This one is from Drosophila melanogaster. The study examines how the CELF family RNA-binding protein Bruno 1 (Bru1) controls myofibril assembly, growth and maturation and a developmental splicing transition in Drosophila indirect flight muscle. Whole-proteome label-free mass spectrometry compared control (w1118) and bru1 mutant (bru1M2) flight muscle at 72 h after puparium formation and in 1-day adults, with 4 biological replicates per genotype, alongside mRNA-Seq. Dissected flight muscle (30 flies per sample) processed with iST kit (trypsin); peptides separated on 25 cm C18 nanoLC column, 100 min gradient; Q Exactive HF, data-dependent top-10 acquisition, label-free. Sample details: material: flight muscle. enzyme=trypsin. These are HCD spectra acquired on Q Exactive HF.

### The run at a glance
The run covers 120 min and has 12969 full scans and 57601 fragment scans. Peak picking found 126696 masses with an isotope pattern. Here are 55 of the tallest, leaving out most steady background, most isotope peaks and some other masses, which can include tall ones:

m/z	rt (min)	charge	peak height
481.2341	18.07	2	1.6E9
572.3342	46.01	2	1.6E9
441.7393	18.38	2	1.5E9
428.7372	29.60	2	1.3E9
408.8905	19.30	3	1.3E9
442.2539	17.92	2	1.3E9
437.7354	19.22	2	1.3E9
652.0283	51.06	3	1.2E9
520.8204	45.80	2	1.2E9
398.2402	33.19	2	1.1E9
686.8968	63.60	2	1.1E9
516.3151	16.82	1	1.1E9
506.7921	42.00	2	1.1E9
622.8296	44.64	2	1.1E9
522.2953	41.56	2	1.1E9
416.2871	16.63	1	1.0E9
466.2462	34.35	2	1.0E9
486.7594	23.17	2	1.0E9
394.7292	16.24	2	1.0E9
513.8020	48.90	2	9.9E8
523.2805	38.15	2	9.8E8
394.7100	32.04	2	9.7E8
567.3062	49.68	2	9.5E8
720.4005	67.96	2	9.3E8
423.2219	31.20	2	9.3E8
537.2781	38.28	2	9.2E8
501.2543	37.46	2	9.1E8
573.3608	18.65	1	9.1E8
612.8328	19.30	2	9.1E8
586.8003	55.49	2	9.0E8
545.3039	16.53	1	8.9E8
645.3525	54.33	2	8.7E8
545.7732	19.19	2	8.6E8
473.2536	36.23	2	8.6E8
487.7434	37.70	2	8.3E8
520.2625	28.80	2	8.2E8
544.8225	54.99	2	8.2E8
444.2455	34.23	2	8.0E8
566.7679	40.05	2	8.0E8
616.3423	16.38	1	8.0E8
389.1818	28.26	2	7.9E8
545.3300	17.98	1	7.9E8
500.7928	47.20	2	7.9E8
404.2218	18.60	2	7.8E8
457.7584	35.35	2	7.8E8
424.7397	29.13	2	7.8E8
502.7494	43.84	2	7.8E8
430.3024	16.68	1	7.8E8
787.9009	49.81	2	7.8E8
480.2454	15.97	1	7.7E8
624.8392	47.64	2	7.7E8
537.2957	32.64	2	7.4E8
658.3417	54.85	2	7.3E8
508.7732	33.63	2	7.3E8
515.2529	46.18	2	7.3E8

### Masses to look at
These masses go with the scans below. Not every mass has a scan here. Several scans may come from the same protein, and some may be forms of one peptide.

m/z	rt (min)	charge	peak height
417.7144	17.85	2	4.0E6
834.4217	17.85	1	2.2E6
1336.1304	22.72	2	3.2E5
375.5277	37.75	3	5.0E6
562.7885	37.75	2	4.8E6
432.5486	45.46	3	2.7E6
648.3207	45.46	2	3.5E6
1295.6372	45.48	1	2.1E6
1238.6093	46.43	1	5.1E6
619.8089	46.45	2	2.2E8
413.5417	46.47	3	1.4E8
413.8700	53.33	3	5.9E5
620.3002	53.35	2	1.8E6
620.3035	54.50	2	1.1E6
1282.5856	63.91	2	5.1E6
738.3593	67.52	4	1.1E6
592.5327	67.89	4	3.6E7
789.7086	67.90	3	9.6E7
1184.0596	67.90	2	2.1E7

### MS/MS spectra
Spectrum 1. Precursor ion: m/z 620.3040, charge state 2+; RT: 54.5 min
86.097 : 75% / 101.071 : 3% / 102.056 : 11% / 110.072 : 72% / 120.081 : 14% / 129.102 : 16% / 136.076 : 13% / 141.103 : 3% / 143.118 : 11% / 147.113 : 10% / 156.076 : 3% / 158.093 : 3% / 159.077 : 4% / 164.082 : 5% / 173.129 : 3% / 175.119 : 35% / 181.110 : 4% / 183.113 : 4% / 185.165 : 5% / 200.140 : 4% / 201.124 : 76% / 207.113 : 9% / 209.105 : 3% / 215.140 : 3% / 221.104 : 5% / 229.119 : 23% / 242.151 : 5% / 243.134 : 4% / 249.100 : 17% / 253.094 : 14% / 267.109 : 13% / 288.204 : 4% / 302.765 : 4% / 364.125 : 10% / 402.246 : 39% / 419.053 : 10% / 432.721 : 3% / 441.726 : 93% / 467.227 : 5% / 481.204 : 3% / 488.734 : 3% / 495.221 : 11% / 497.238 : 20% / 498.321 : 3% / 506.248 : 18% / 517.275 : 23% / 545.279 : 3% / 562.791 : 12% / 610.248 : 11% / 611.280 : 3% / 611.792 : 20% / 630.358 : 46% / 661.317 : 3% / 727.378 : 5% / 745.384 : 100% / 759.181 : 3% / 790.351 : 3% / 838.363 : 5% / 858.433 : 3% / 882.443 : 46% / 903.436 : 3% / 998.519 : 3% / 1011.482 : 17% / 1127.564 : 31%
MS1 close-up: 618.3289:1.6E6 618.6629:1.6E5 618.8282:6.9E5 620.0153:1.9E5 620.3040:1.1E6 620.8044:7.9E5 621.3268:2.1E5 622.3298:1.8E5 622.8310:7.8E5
Leading candidate: N[Deamidated]LEHDLDNLR [99%]
From: Myosin heavy chain, muscle (Mhc, P05661)
Ion assignments: 86.097 [immonium L/I], 102.056 [immonium E], 110.072 [immonium H], 158.093 [y1-NH3], 175.119 [y1], 201.124 [a2], 215.140 [int LE-CO], 229.119 [b2], 243.134 [int LE], 249.100 [int EH-H2O], 253.094 [int HD], 267.109 [int EH], 288.204 [y2], 402.246 [y3], 432.721 [y7-H2O++], 441.726 [y7++], 467.227 [a4], 481.204 [int HDLD], 495.221 [b4], 497.238 [y8-H2O++], 506.248 [y8++], 517.275 [y4], 562.791 [y9++], 610.248 [b5], 611.792 [parent-NH3++], 630.358 [y5], 727.378 [y6-H2O], 745.384 [y6], 838.363 [b7], 882.443 [y7], 1011.482 [y8]

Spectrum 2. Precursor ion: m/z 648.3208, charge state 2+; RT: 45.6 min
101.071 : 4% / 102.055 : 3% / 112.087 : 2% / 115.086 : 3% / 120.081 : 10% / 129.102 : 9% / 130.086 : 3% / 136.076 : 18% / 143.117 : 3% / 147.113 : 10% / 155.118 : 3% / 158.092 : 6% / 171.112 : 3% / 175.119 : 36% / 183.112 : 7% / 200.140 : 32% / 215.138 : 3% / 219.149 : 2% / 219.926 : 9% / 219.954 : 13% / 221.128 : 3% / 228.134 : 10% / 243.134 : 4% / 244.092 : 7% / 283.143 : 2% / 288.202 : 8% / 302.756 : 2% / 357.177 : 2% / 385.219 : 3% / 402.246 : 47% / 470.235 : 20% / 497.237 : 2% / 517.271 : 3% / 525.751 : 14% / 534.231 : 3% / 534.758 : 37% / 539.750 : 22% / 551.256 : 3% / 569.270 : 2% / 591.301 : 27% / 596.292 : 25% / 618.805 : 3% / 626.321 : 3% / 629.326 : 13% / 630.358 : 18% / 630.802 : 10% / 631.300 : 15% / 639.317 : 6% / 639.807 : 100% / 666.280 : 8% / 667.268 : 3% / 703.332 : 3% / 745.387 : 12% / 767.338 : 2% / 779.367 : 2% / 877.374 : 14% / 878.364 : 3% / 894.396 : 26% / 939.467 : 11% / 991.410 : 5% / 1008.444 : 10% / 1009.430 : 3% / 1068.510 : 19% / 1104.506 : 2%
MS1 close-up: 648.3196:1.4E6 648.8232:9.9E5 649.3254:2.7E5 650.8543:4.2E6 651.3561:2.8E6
Compared with scan 1, the neutral mass is about 56.03 Da heavier. Shared peaks include scan 1's y1, y2, y3, y4, y5 and y6. Moved by the same mass: scan 1's b4 to 551.256, b5 to 666.280, b7 to 894.396.
Leading candidate: NLEH[Carbamidomethyl]DLDNLR [90%]
From: Myosin heavy chain, muscle (Mhc, P05661)
Ion assignments: 102.055 [immonium E], 112.087 [immonium R-NH3], 158.092 [y1-NH3], 175.119 [y1], 200.140 [a2], 215.138 [int LE-CO], 228.134 [b2], 243.134 [int LE], 288.202 [y2], 357.177 [b3], 385.219 [y3-NH3], 402.246 [y3], 470.235 [y7++], 517.271 [y4], 525.751 [y8-H2O++], 534.231 [b4-NH3], 534.758 [y8++], 551.256 [b4], 591.301 [y9++], 630.358 [y5], 639.317 [parent-H2O++], 639.807 [parent-NH3++], 666.280 [b5], 745.387 [y6], 779.367 [b6], 877.374 [b7-NH3], 894.396 [b7], 939.467 [y7], 991.410 [b8-NH3], 1008.444 [b8], 1068.510 [y8], 1104.506 [b9-NH3]

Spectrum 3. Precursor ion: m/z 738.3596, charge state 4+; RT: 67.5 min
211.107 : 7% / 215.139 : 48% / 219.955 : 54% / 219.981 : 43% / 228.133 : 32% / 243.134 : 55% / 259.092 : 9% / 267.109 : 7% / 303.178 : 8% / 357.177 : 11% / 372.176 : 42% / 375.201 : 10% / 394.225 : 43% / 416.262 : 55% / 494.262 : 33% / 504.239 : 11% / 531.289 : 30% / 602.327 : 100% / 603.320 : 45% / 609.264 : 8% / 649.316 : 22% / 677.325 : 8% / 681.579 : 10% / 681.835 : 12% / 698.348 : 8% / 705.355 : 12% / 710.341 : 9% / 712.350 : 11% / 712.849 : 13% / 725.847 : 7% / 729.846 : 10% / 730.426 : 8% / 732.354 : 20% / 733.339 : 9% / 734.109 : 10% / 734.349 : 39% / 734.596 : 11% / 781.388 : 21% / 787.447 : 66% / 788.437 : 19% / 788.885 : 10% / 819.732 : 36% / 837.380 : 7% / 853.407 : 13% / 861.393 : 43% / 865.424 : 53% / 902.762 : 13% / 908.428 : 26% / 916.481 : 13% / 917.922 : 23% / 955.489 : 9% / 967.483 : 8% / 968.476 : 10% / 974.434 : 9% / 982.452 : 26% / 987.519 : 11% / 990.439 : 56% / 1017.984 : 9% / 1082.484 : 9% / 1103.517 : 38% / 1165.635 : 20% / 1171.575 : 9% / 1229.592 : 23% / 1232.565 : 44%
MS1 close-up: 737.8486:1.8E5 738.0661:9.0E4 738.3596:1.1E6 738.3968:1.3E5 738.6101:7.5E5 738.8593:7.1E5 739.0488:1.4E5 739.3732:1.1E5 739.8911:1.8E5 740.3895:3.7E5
Leading candidate: NLEHDLDNLREQVEEEAEGKADLQR [99%]
From: Myosin heavy chain, muscle (Mhc, P05661)
Ion assignments: 211.107 [b2-NH3], 215.139 [int LE-CO], 228.133 [b2], 243.134 [int LE], 259.092 [int EE], 267.109 [int EH], 303.178 [y2], 357.177 [b3], 394.225 [y7++], 416.262 [y3], 494.262 [y9++], 531.289 [y4], 602.327 [y5], 609.264 [b5], 649.316 [y22++++], 681.579 [y23++++], 681.835 [y23++++ isotope], 705.355 [y18+++], 730.426 [y6], 734.109 [parent-NH3++++], 781.388 [y20+++], 787.447 [y7], 788.885 [b13++], 819.732 [y21+++], 837.380 [b7], 853.407 [b14++], 865.424 [y22+++], 908.428 [y23+++], 916.481 [y8], 917.922 [b15++], 982.452 [b16++], 987.519 [y9], 1017.984 [b17++], 1082.484 [b18++], 1171.575 [y20++]

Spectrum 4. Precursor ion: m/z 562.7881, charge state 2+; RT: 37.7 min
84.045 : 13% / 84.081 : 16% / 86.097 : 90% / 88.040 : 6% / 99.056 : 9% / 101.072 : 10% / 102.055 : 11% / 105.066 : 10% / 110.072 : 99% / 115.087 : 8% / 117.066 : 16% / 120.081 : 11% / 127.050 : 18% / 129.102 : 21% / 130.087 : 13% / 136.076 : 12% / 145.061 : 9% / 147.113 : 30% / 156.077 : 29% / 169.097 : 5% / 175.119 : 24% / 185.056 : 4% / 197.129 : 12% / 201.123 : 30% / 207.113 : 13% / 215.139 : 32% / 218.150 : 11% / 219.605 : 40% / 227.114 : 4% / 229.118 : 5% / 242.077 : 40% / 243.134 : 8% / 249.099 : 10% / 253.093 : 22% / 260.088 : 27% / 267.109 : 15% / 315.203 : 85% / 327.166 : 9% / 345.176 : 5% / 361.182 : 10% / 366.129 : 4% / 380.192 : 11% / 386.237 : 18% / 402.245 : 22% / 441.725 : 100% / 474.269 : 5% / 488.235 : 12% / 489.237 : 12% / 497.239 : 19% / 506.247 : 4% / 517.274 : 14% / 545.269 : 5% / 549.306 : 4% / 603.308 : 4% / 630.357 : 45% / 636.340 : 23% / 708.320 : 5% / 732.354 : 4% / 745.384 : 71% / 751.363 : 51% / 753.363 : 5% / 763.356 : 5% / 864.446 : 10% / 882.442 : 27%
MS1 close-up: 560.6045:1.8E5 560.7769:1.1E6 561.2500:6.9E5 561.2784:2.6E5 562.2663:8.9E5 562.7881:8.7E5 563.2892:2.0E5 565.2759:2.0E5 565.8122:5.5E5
Relative to scan 2, the neutral mass is about 171.07 Da lighter. The peaks in common include scan 2's y1, y3, y4, y5 and y6. Shifted by that mass: that scan's b4 to 380.192 (b3 here).
Leading candidate: LEHDLDNLR [99%]
From: Myosin heavy chain, muscle (Mhc, P05661)
Ion assignments: 84.045 [immonium E-H2O], 86.097 [immonium L/I], 88.040 [immonium D], 102.055 [immonium E], 110.072 [immonium H], 175.119 [y1], 201.123 [int DL-CO], 215.139 [a2], 229.118 [int DL], 243.134 [b2], 249.099 [int EH-H2O], 253.093 [int HD], 267.109 [int EH], 380.192 [b3], 402.245 [y3], 441.725 [y7++], 497.239 [y8-H2O++], 506.247 [y8++], 517.274 [y4], 630.357 [y5], 745.384 [y6], 882.442 [y7]

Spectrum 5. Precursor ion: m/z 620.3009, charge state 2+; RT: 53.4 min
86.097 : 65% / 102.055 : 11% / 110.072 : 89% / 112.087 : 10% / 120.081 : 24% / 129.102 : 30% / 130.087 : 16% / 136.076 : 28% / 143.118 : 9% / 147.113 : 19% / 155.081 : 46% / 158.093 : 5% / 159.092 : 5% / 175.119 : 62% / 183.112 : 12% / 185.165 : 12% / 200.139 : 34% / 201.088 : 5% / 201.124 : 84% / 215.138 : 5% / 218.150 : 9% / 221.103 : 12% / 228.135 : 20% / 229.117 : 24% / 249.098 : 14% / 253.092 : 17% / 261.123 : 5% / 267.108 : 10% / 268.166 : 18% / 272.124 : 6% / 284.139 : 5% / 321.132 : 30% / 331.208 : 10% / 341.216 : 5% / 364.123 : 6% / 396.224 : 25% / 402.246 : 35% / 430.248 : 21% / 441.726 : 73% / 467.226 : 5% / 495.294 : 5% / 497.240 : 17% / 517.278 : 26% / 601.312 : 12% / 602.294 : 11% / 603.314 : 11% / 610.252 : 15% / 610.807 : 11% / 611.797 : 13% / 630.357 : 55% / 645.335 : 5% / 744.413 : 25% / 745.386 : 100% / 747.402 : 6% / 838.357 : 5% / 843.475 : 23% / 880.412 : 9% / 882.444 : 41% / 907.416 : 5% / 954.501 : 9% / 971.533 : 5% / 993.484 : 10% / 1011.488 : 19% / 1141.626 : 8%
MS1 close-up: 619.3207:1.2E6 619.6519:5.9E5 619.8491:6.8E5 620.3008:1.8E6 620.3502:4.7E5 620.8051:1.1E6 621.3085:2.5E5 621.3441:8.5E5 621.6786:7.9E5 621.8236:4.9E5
The same precursor as scan 1. Recurring here: that scan's y1, y3, y4, y5, y6, y7, y7++ and y8.
Leading candidate: N[Deamidated]LEHDLDNLR [95%]
From: Myosin heavy chain, muscle (Mhc, P05661)
Ion assignments: 86.097 [immonium L/I], 102.055 [immonium E], 110.072 [immonium H], 112.087 [immonium R-NH3], 158.093 [y1-NH3], 175.119 [y1], 200.139 [int NL-CO], 201.124 [a2], 228.135 [int NL], 229.117 [b2], 249.098 [int EH-H2O], 253.092 [int HD], 267.108 [int EH], 402.246 [y3], 441.726 [y7++], 497.240 [y8-H2O++], 517.278 [y4], 610.252 [b5], 630.357 [y5], 745.386 [y6], 838.357 [b7], 882.444 [y7], 993.484 [y8-H2O], 1011.488 [y8]

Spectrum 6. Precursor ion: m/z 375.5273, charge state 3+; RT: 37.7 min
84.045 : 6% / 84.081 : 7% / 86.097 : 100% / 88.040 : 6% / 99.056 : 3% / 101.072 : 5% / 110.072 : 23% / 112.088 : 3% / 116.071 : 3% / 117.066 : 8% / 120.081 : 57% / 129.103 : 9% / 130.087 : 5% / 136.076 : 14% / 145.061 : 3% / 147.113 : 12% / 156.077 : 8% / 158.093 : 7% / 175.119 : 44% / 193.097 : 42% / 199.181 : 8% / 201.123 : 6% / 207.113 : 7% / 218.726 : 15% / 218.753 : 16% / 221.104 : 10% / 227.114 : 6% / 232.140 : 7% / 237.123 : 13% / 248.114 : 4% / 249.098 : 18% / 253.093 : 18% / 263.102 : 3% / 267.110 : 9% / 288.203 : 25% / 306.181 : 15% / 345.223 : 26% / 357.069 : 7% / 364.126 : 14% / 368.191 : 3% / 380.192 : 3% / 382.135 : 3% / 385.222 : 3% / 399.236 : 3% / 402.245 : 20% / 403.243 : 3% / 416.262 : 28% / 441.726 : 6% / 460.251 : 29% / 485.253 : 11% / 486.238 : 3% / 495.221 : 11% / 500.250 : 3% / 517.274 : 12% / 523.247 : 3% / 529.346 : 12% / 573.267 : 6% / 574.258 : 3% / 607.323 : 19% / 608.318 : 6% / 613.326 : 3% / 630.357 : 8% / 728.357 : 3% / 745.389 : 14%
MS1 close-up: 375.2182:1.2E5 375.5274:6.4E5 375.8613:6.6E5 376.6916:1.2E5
Same neutral mass as scan 4, at another charge and at about the same time. Shared peaks include scan 4's b3, y1, y3, y4, y5, y6 and y7++.
Leading candidate: LEHDLDNLR [99%]
From: Myosin heavy chain, muscle (Mhc, P05661)
Ion assignments: 84.045 [immonium E-H2O], 86.097 [immonium L/I], 88.040 [immonium D], 110.072 [immonium H], 112.088 [immonium R-NH3], 158.093 [y1-NH3], 175.119 [y1], 248.114 [b4++], 288.203 [y2], 364.126 [int EHD-H2O], 380.192 [b3], 382.135 [int EHD], 385.222 [y3-NH3], 402.245 [y3], 441.726 [y7++], 495.221 [b4], 500.250 [y4-NH3], 517.274 [y4], 613.326 [y5-NH3], 630.357 [y5], 728.357 [y6-NH3], 745.389 [y6]

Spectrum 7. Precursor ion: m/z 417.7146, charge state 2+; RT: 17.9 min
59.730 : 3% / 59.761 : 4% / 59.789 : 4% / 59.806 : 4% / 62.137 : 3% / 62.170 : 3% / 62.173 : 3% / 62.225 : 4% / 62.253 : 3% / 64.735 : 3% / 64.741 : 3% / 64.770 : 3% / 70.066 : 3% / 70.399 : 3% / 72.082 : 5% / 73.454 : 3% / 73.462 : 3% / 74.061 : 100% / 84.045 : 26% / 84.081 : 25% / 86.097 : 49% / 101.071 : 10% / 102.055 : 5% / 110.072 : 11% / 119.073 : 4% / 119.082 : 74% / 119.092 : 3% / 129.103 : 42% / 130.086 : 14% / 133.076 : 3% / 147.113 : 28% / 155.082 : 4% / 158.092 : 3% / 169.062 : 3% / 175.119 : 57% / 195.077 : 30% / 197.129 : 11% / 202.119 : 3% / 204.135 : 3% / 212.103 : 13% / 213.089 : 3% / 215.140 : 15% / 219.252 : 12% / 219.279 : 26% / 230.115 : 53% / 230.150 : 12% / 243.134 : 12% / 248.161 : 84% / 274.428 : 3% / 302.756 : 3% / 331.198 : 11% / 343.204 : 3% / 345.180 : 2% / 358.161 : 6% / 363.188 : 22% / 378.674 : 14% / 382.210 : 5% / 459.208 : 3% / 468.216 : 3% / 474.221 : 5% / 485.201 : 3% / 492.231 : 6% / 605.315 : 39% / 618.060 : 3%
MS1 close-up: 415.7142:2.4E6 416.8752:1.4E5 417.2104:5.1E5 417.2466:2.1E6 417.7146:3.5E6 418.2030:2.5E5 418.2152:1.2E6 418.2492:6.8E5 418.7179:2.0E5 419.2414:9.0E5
Leading candidate: TQLEDTK [99%]
From: Myosin heavy chain, muscle (Mhc, P05661)
Ion assignments: 74.061 [a1], 84.045 [immonium E-H2O], 84.081 [immonium K-NH3], 86.097 [immonium L/I], 101.071 [immonium Q], 102.055 [immonium E], 129.103 [y1-H2O], 130.086 [y1-NH3], 147.113 [y1], 202.119 [a2], 212.103 [b2-H2O], 213.089 [b2-NH3], 215.140 [int LE-CO], 230.115 [b2], 230.150 [y2-H2O], 243.134 [int LE], 248.161 [y2], 345.180 [y3-H2O], 358.161 [int LED], 363.188 [y3], 459.208 [int LEDT], 474.221 [y4-H2O], 492.231 [y4], 605.315 [y5]

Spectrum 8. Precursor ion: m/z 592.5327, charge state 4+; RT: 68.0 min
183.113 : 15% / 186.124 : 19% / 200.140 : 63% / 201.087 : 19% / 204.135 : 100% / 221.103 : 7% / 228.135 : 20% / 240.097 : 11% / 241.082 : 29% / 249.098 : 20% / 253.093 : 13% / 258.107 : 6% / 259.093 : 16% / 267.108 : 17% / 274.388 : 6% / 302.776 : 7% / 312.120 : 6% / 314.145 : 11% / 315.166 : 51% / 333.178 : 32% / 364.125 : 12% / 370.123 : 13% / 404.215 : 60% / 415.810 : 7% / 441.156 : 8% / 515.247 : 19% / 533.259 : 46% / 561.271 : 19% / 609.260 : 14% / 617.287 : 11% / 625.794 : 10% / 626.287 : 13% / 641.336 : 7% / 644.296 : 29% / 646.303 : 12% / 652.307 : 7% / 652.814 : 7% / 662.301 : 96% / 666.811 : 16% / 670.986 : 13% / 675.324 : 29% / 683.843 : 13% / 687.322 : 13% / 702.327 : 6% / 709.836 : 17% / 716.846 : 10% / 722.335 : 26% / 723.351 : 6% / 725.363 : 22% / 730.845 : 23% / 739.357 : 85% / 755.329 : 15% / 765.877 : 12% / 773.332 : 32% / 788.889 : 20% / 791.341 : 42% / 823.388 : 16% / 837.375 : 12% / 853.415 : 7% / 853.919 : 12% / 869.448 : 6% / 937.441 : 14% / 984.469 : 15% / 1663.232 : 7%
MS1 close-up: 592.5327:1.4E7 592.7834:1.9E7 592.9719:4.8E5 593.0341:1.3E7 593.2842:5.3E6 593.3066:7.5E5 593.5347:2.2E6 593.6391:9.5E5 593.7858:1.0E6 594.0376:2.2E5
Against scan 3, the neutral mass is about 583.31 Da lighter. Recurring here: scan 3's b2, b5, b7, b13++ and b14++. Shifted by that mass, divided by the ion's charge: scan 3's y7 to 204.135 (y2 here), y8 to 333.178 (y3 here), y9 to 404.215 (y4 here), y22+++ to 670.986 (y17+++ here).
Leading candidate: NLEHDLDNLREQVEEEAEGK [99%]
From: Myosin heavy chain, muscle (Mhc, P05661)
Ion assignments: 186.124 [y2-H2O], 200.140 [a2], 201.087 [int EA], 204.135 [y2], 228.135 [b2], 240.097 [int EQ-H2O], 241.082 [int EE-H2O], 249.098 [int EH-H2O], 253.093 [int HD], 258.107 [int EQ], 259.093 [int EE], 267.108 [int EH], 315.166 [y3-H2O], 333.178 [y3], 404.215 [y4], 515.247 [y5-H2O], 533.259 [y5], 609.260 [b5], 644.296 [y6-H2O], 652.307 [y11++], 652.814 [y11++ isotope], 662.301 [y6], 666.811 [b11-NH3++], 670.986 [y17+++], 675.324 [b11++], 722.335 [b6], 730.845 [b12-NH3++], 739.357 [b12++], 765.877 [y13++], 773.332 [y7-H2O], 788.889 [b13++], 791.341 [y7], 823.388 [y14++], 837.375 [b7], 853.415 [b14++], 853.919 [b14++ isotope], 937.441 [y16++]

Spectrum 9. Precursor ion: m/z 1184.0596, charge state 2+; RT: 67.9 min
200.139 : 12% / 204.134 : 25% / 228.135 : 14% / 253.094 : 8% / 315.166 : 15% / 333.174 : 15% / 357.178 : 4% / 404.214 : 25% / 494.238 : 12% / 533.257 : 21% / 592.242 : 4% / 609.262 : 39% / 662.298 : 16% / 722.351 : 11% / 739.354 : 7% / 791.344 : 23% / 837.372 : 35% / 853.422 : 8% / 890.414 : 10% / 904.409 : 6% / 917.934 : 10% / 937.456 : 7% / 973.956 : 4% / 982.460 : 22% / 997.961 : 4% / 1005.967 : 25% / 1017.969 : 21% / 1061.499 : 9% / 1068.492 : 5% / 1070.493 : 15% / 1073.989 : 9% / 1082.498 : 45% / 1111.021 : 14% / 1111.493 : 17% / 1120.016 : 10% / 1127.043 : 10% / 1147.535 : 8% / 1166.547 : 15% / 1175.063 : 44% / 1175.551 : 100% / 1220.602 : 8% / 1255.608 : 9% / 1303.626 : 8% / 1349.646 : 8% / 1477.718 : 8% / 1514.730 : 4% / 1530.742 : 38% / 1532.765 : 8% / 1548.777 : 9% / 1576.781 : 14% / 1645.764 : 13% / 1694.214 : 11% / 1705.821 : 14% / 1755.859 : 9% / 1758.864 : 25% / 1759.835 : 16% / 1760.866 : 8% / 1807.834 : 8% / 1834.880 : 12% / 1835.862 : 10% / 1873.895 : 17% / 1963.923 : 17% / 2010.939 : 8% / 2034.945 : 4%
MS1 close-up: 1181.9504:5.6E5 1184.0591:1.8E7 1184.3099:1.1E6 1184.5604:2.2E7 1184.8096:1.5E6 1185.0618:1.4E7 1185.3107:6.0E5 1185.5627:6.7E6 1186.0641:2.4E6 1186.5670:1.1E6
Same neutral mass as scan 8, at another charge and at about the same time. Recurring here: that scan's b14++, y2, y3, y4, y5, y6, y7 and y16++.
Leading candidate: NLEHDLDNLREQVEEEAEGK [99%]
From: Myosin heavy chain, muscle (Mhc, P05661)
Ion assignments: 200.139 [a2], 204.134 [y2], 228.135 [b2], 253.094 [int HD], 315.166 [y3-H2O], 333.174 [y3], 357.178 [b3], 404.214 [y4], 494.238 [b4], 533.257 [y5], 592.242 [b5-NH3], 609.262 [b5], 662.298 [y6], 722.351 [b6], 739.354 [b12++], 791.344 [y7], 837.372 [b7], 853.422 [b14++], 890.414 [y8], 917.934 [b15++], 937.456 [y16++], 973.956 [b16-NH3++], 982.460 [b16++], 1005.967 [y17++], 1017.969 [b17++], 1061.499 [y18-H2O++], 1070.493 [y18++], 1073.989 [b18-NH3++], 1082.498 [b18++], 1111.021 [b19++], 1127.043 [y19++], 1175.063 [parent-H2O++], 1175.551 [parent-NH3++], 1220.602 [b10], 1303.626 [y11], 1349.646 [b11], 1477.718 [b12], 1530.742 [y13], 1548.777 [a13], 1576.781 [b13], 1645.764 [y14], 1705.821 [b14], 1758.864 [y15], 1834.880 [b15], 1873.895 [y16], 1963.923 [b16], 2010.939 [y17], 2034.945 [b17]

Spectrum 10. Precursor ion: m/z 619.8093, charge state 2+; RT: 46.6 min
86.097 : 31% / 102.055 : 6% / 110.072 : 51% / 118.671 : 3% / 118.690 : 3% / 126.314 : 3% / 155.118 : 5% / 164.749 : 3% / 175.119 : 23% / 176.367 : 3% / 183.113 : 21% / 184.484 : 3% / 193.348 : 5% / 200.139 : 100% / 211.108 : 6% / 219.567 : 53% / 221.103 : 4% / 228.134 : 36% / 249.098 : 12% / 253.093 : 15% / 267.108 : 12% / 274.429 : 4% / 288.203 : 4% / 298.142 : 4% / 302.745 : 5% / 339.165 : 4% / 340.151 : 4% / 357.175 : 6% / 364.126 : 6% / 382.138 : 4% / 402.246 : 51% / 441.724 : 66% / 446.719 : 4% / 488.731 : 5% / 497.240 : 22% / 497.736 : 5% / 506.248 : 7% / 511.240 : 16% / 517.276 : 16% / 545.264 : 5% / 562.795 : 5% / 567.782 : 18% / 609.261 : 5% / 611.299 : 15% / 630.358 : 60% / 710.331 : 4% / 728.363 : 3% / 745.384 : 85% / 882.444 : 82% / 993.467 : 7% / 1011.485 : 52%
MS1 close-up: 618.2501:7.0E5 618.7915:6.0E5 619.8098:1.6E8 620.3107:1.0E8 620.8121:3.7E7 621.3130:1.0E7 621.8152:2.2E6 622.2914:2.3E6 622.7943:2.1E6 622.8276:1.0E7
Against scan 2, this peptide measures about 57.02 Da lighter. The peaks in common include that scan's b2, b3, y1, y2, y3, y4, y5 and y6. Moved by the same mass, divided by the ion's charge: that scan's b5 to 609.261, y7 to 882.444, y7++ to 441.724, y8 to 1011.485, y8++ to 506.248.
Leading candidate: NLEHDLDNLR [99%]
From: Myosin heavy chain, muscle (Mhc, P05661)
Ion assignments: 86.097 [immonium L/I], 102.055 [immonium E], 110.072 [immonium H], 175.119 [y1], 200.139 [a2], 211.108 [b2-NH3], 228.134 [b2], 249.098 [int EH-H2O], 253.093 [int HD], 267.108 [int EH], 288.203 [y2], 339.165 [b3-H2O], 340.151 [b3-NH3], 357.175 [b3], 364.126 [int EHD-H2O], 382.138 [int EHD], 402.246 [y3], 441.724 [y7++], 497.240 [y8-H2O++], 497.736 [y8-NH3++], 506.248 [y8++], 517.276 [y4], 562.795 [y9++], 609.261 [b5], 611.299 [parent-NH3++], 630.358 [y5], 728.363 [y6-NH3], 745.384 [y6], 882.444 [y7], 993.467 [y8-H2O], 1011.485 [y8]

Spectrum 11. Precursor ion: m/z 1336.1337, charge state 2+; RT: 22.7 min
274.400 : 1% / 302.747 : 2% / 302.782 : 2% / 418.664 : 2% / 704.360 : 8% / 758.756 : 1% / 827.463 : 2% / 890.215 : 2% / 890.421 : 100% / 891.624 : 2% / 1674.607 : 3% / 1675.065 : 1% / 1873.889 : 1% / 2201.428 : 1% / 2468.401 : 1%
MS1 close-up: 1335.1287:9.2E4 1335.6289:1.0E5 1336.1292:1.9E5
Leading candidate: not identified

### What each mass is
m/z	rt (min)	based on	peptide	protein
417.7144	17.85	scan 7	TQLEDTK	Mhc
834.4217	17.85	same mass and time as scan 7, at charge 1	TQLEDTK	Mhc
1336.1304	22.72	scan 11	not assigned	-
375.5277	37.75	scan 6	LEHDLDNLR	Mhc
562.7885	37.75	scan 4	LEHDLDNLR	Mhc
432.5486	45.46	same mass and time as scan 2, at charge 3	NLEH[Carbamidomethyl]DLDNLR	Mhc
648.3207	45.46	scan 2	NLEH[Carbamidomethyl]DLDNLR	Mhc
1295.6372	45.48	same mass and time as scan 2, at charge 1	NLEH[Carbamidomethyl]DLDNLR	Mhc
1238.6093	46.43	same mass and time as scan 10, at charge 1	NLEHDLDNLR	Mhc
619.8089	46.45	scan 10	NLEHDLDNLR	Mhc
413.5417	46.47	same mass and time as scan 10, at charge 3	NLEHDLDNLR	Mhc
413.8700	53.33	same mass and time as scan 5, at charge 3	N[Deamidated]LEHDLDNLR	Mhc
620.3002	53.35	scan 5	N[Deamidated]LEHDLDNLR	Mhc
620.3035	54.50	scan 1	N[Deamidated]LEHDLDNLR	Mhc
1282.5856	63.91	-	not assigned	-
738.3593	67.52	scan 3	NLEHDLDNLREQVEEEAEGKADLQR	Mhc
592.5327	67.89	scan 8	NLEHDLDNLREQVEEEAEGK	Mhc
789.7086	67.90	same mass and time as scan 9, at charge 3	NLEHDLDNLREQVEEEAEGK	Mhc
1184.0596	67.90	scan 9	NLEHDLDNLREQVEEEAEGK	Mhc

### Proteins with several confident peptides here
- Scans 1, 2, 3, 4, 5, 6, 7, 8, 9 and 10: 5 peptides of Myosin heavy chain, muscle (Mhc, P05661). These scans cover residues 1309-1315 and 1334-1358 of its 1962 residues.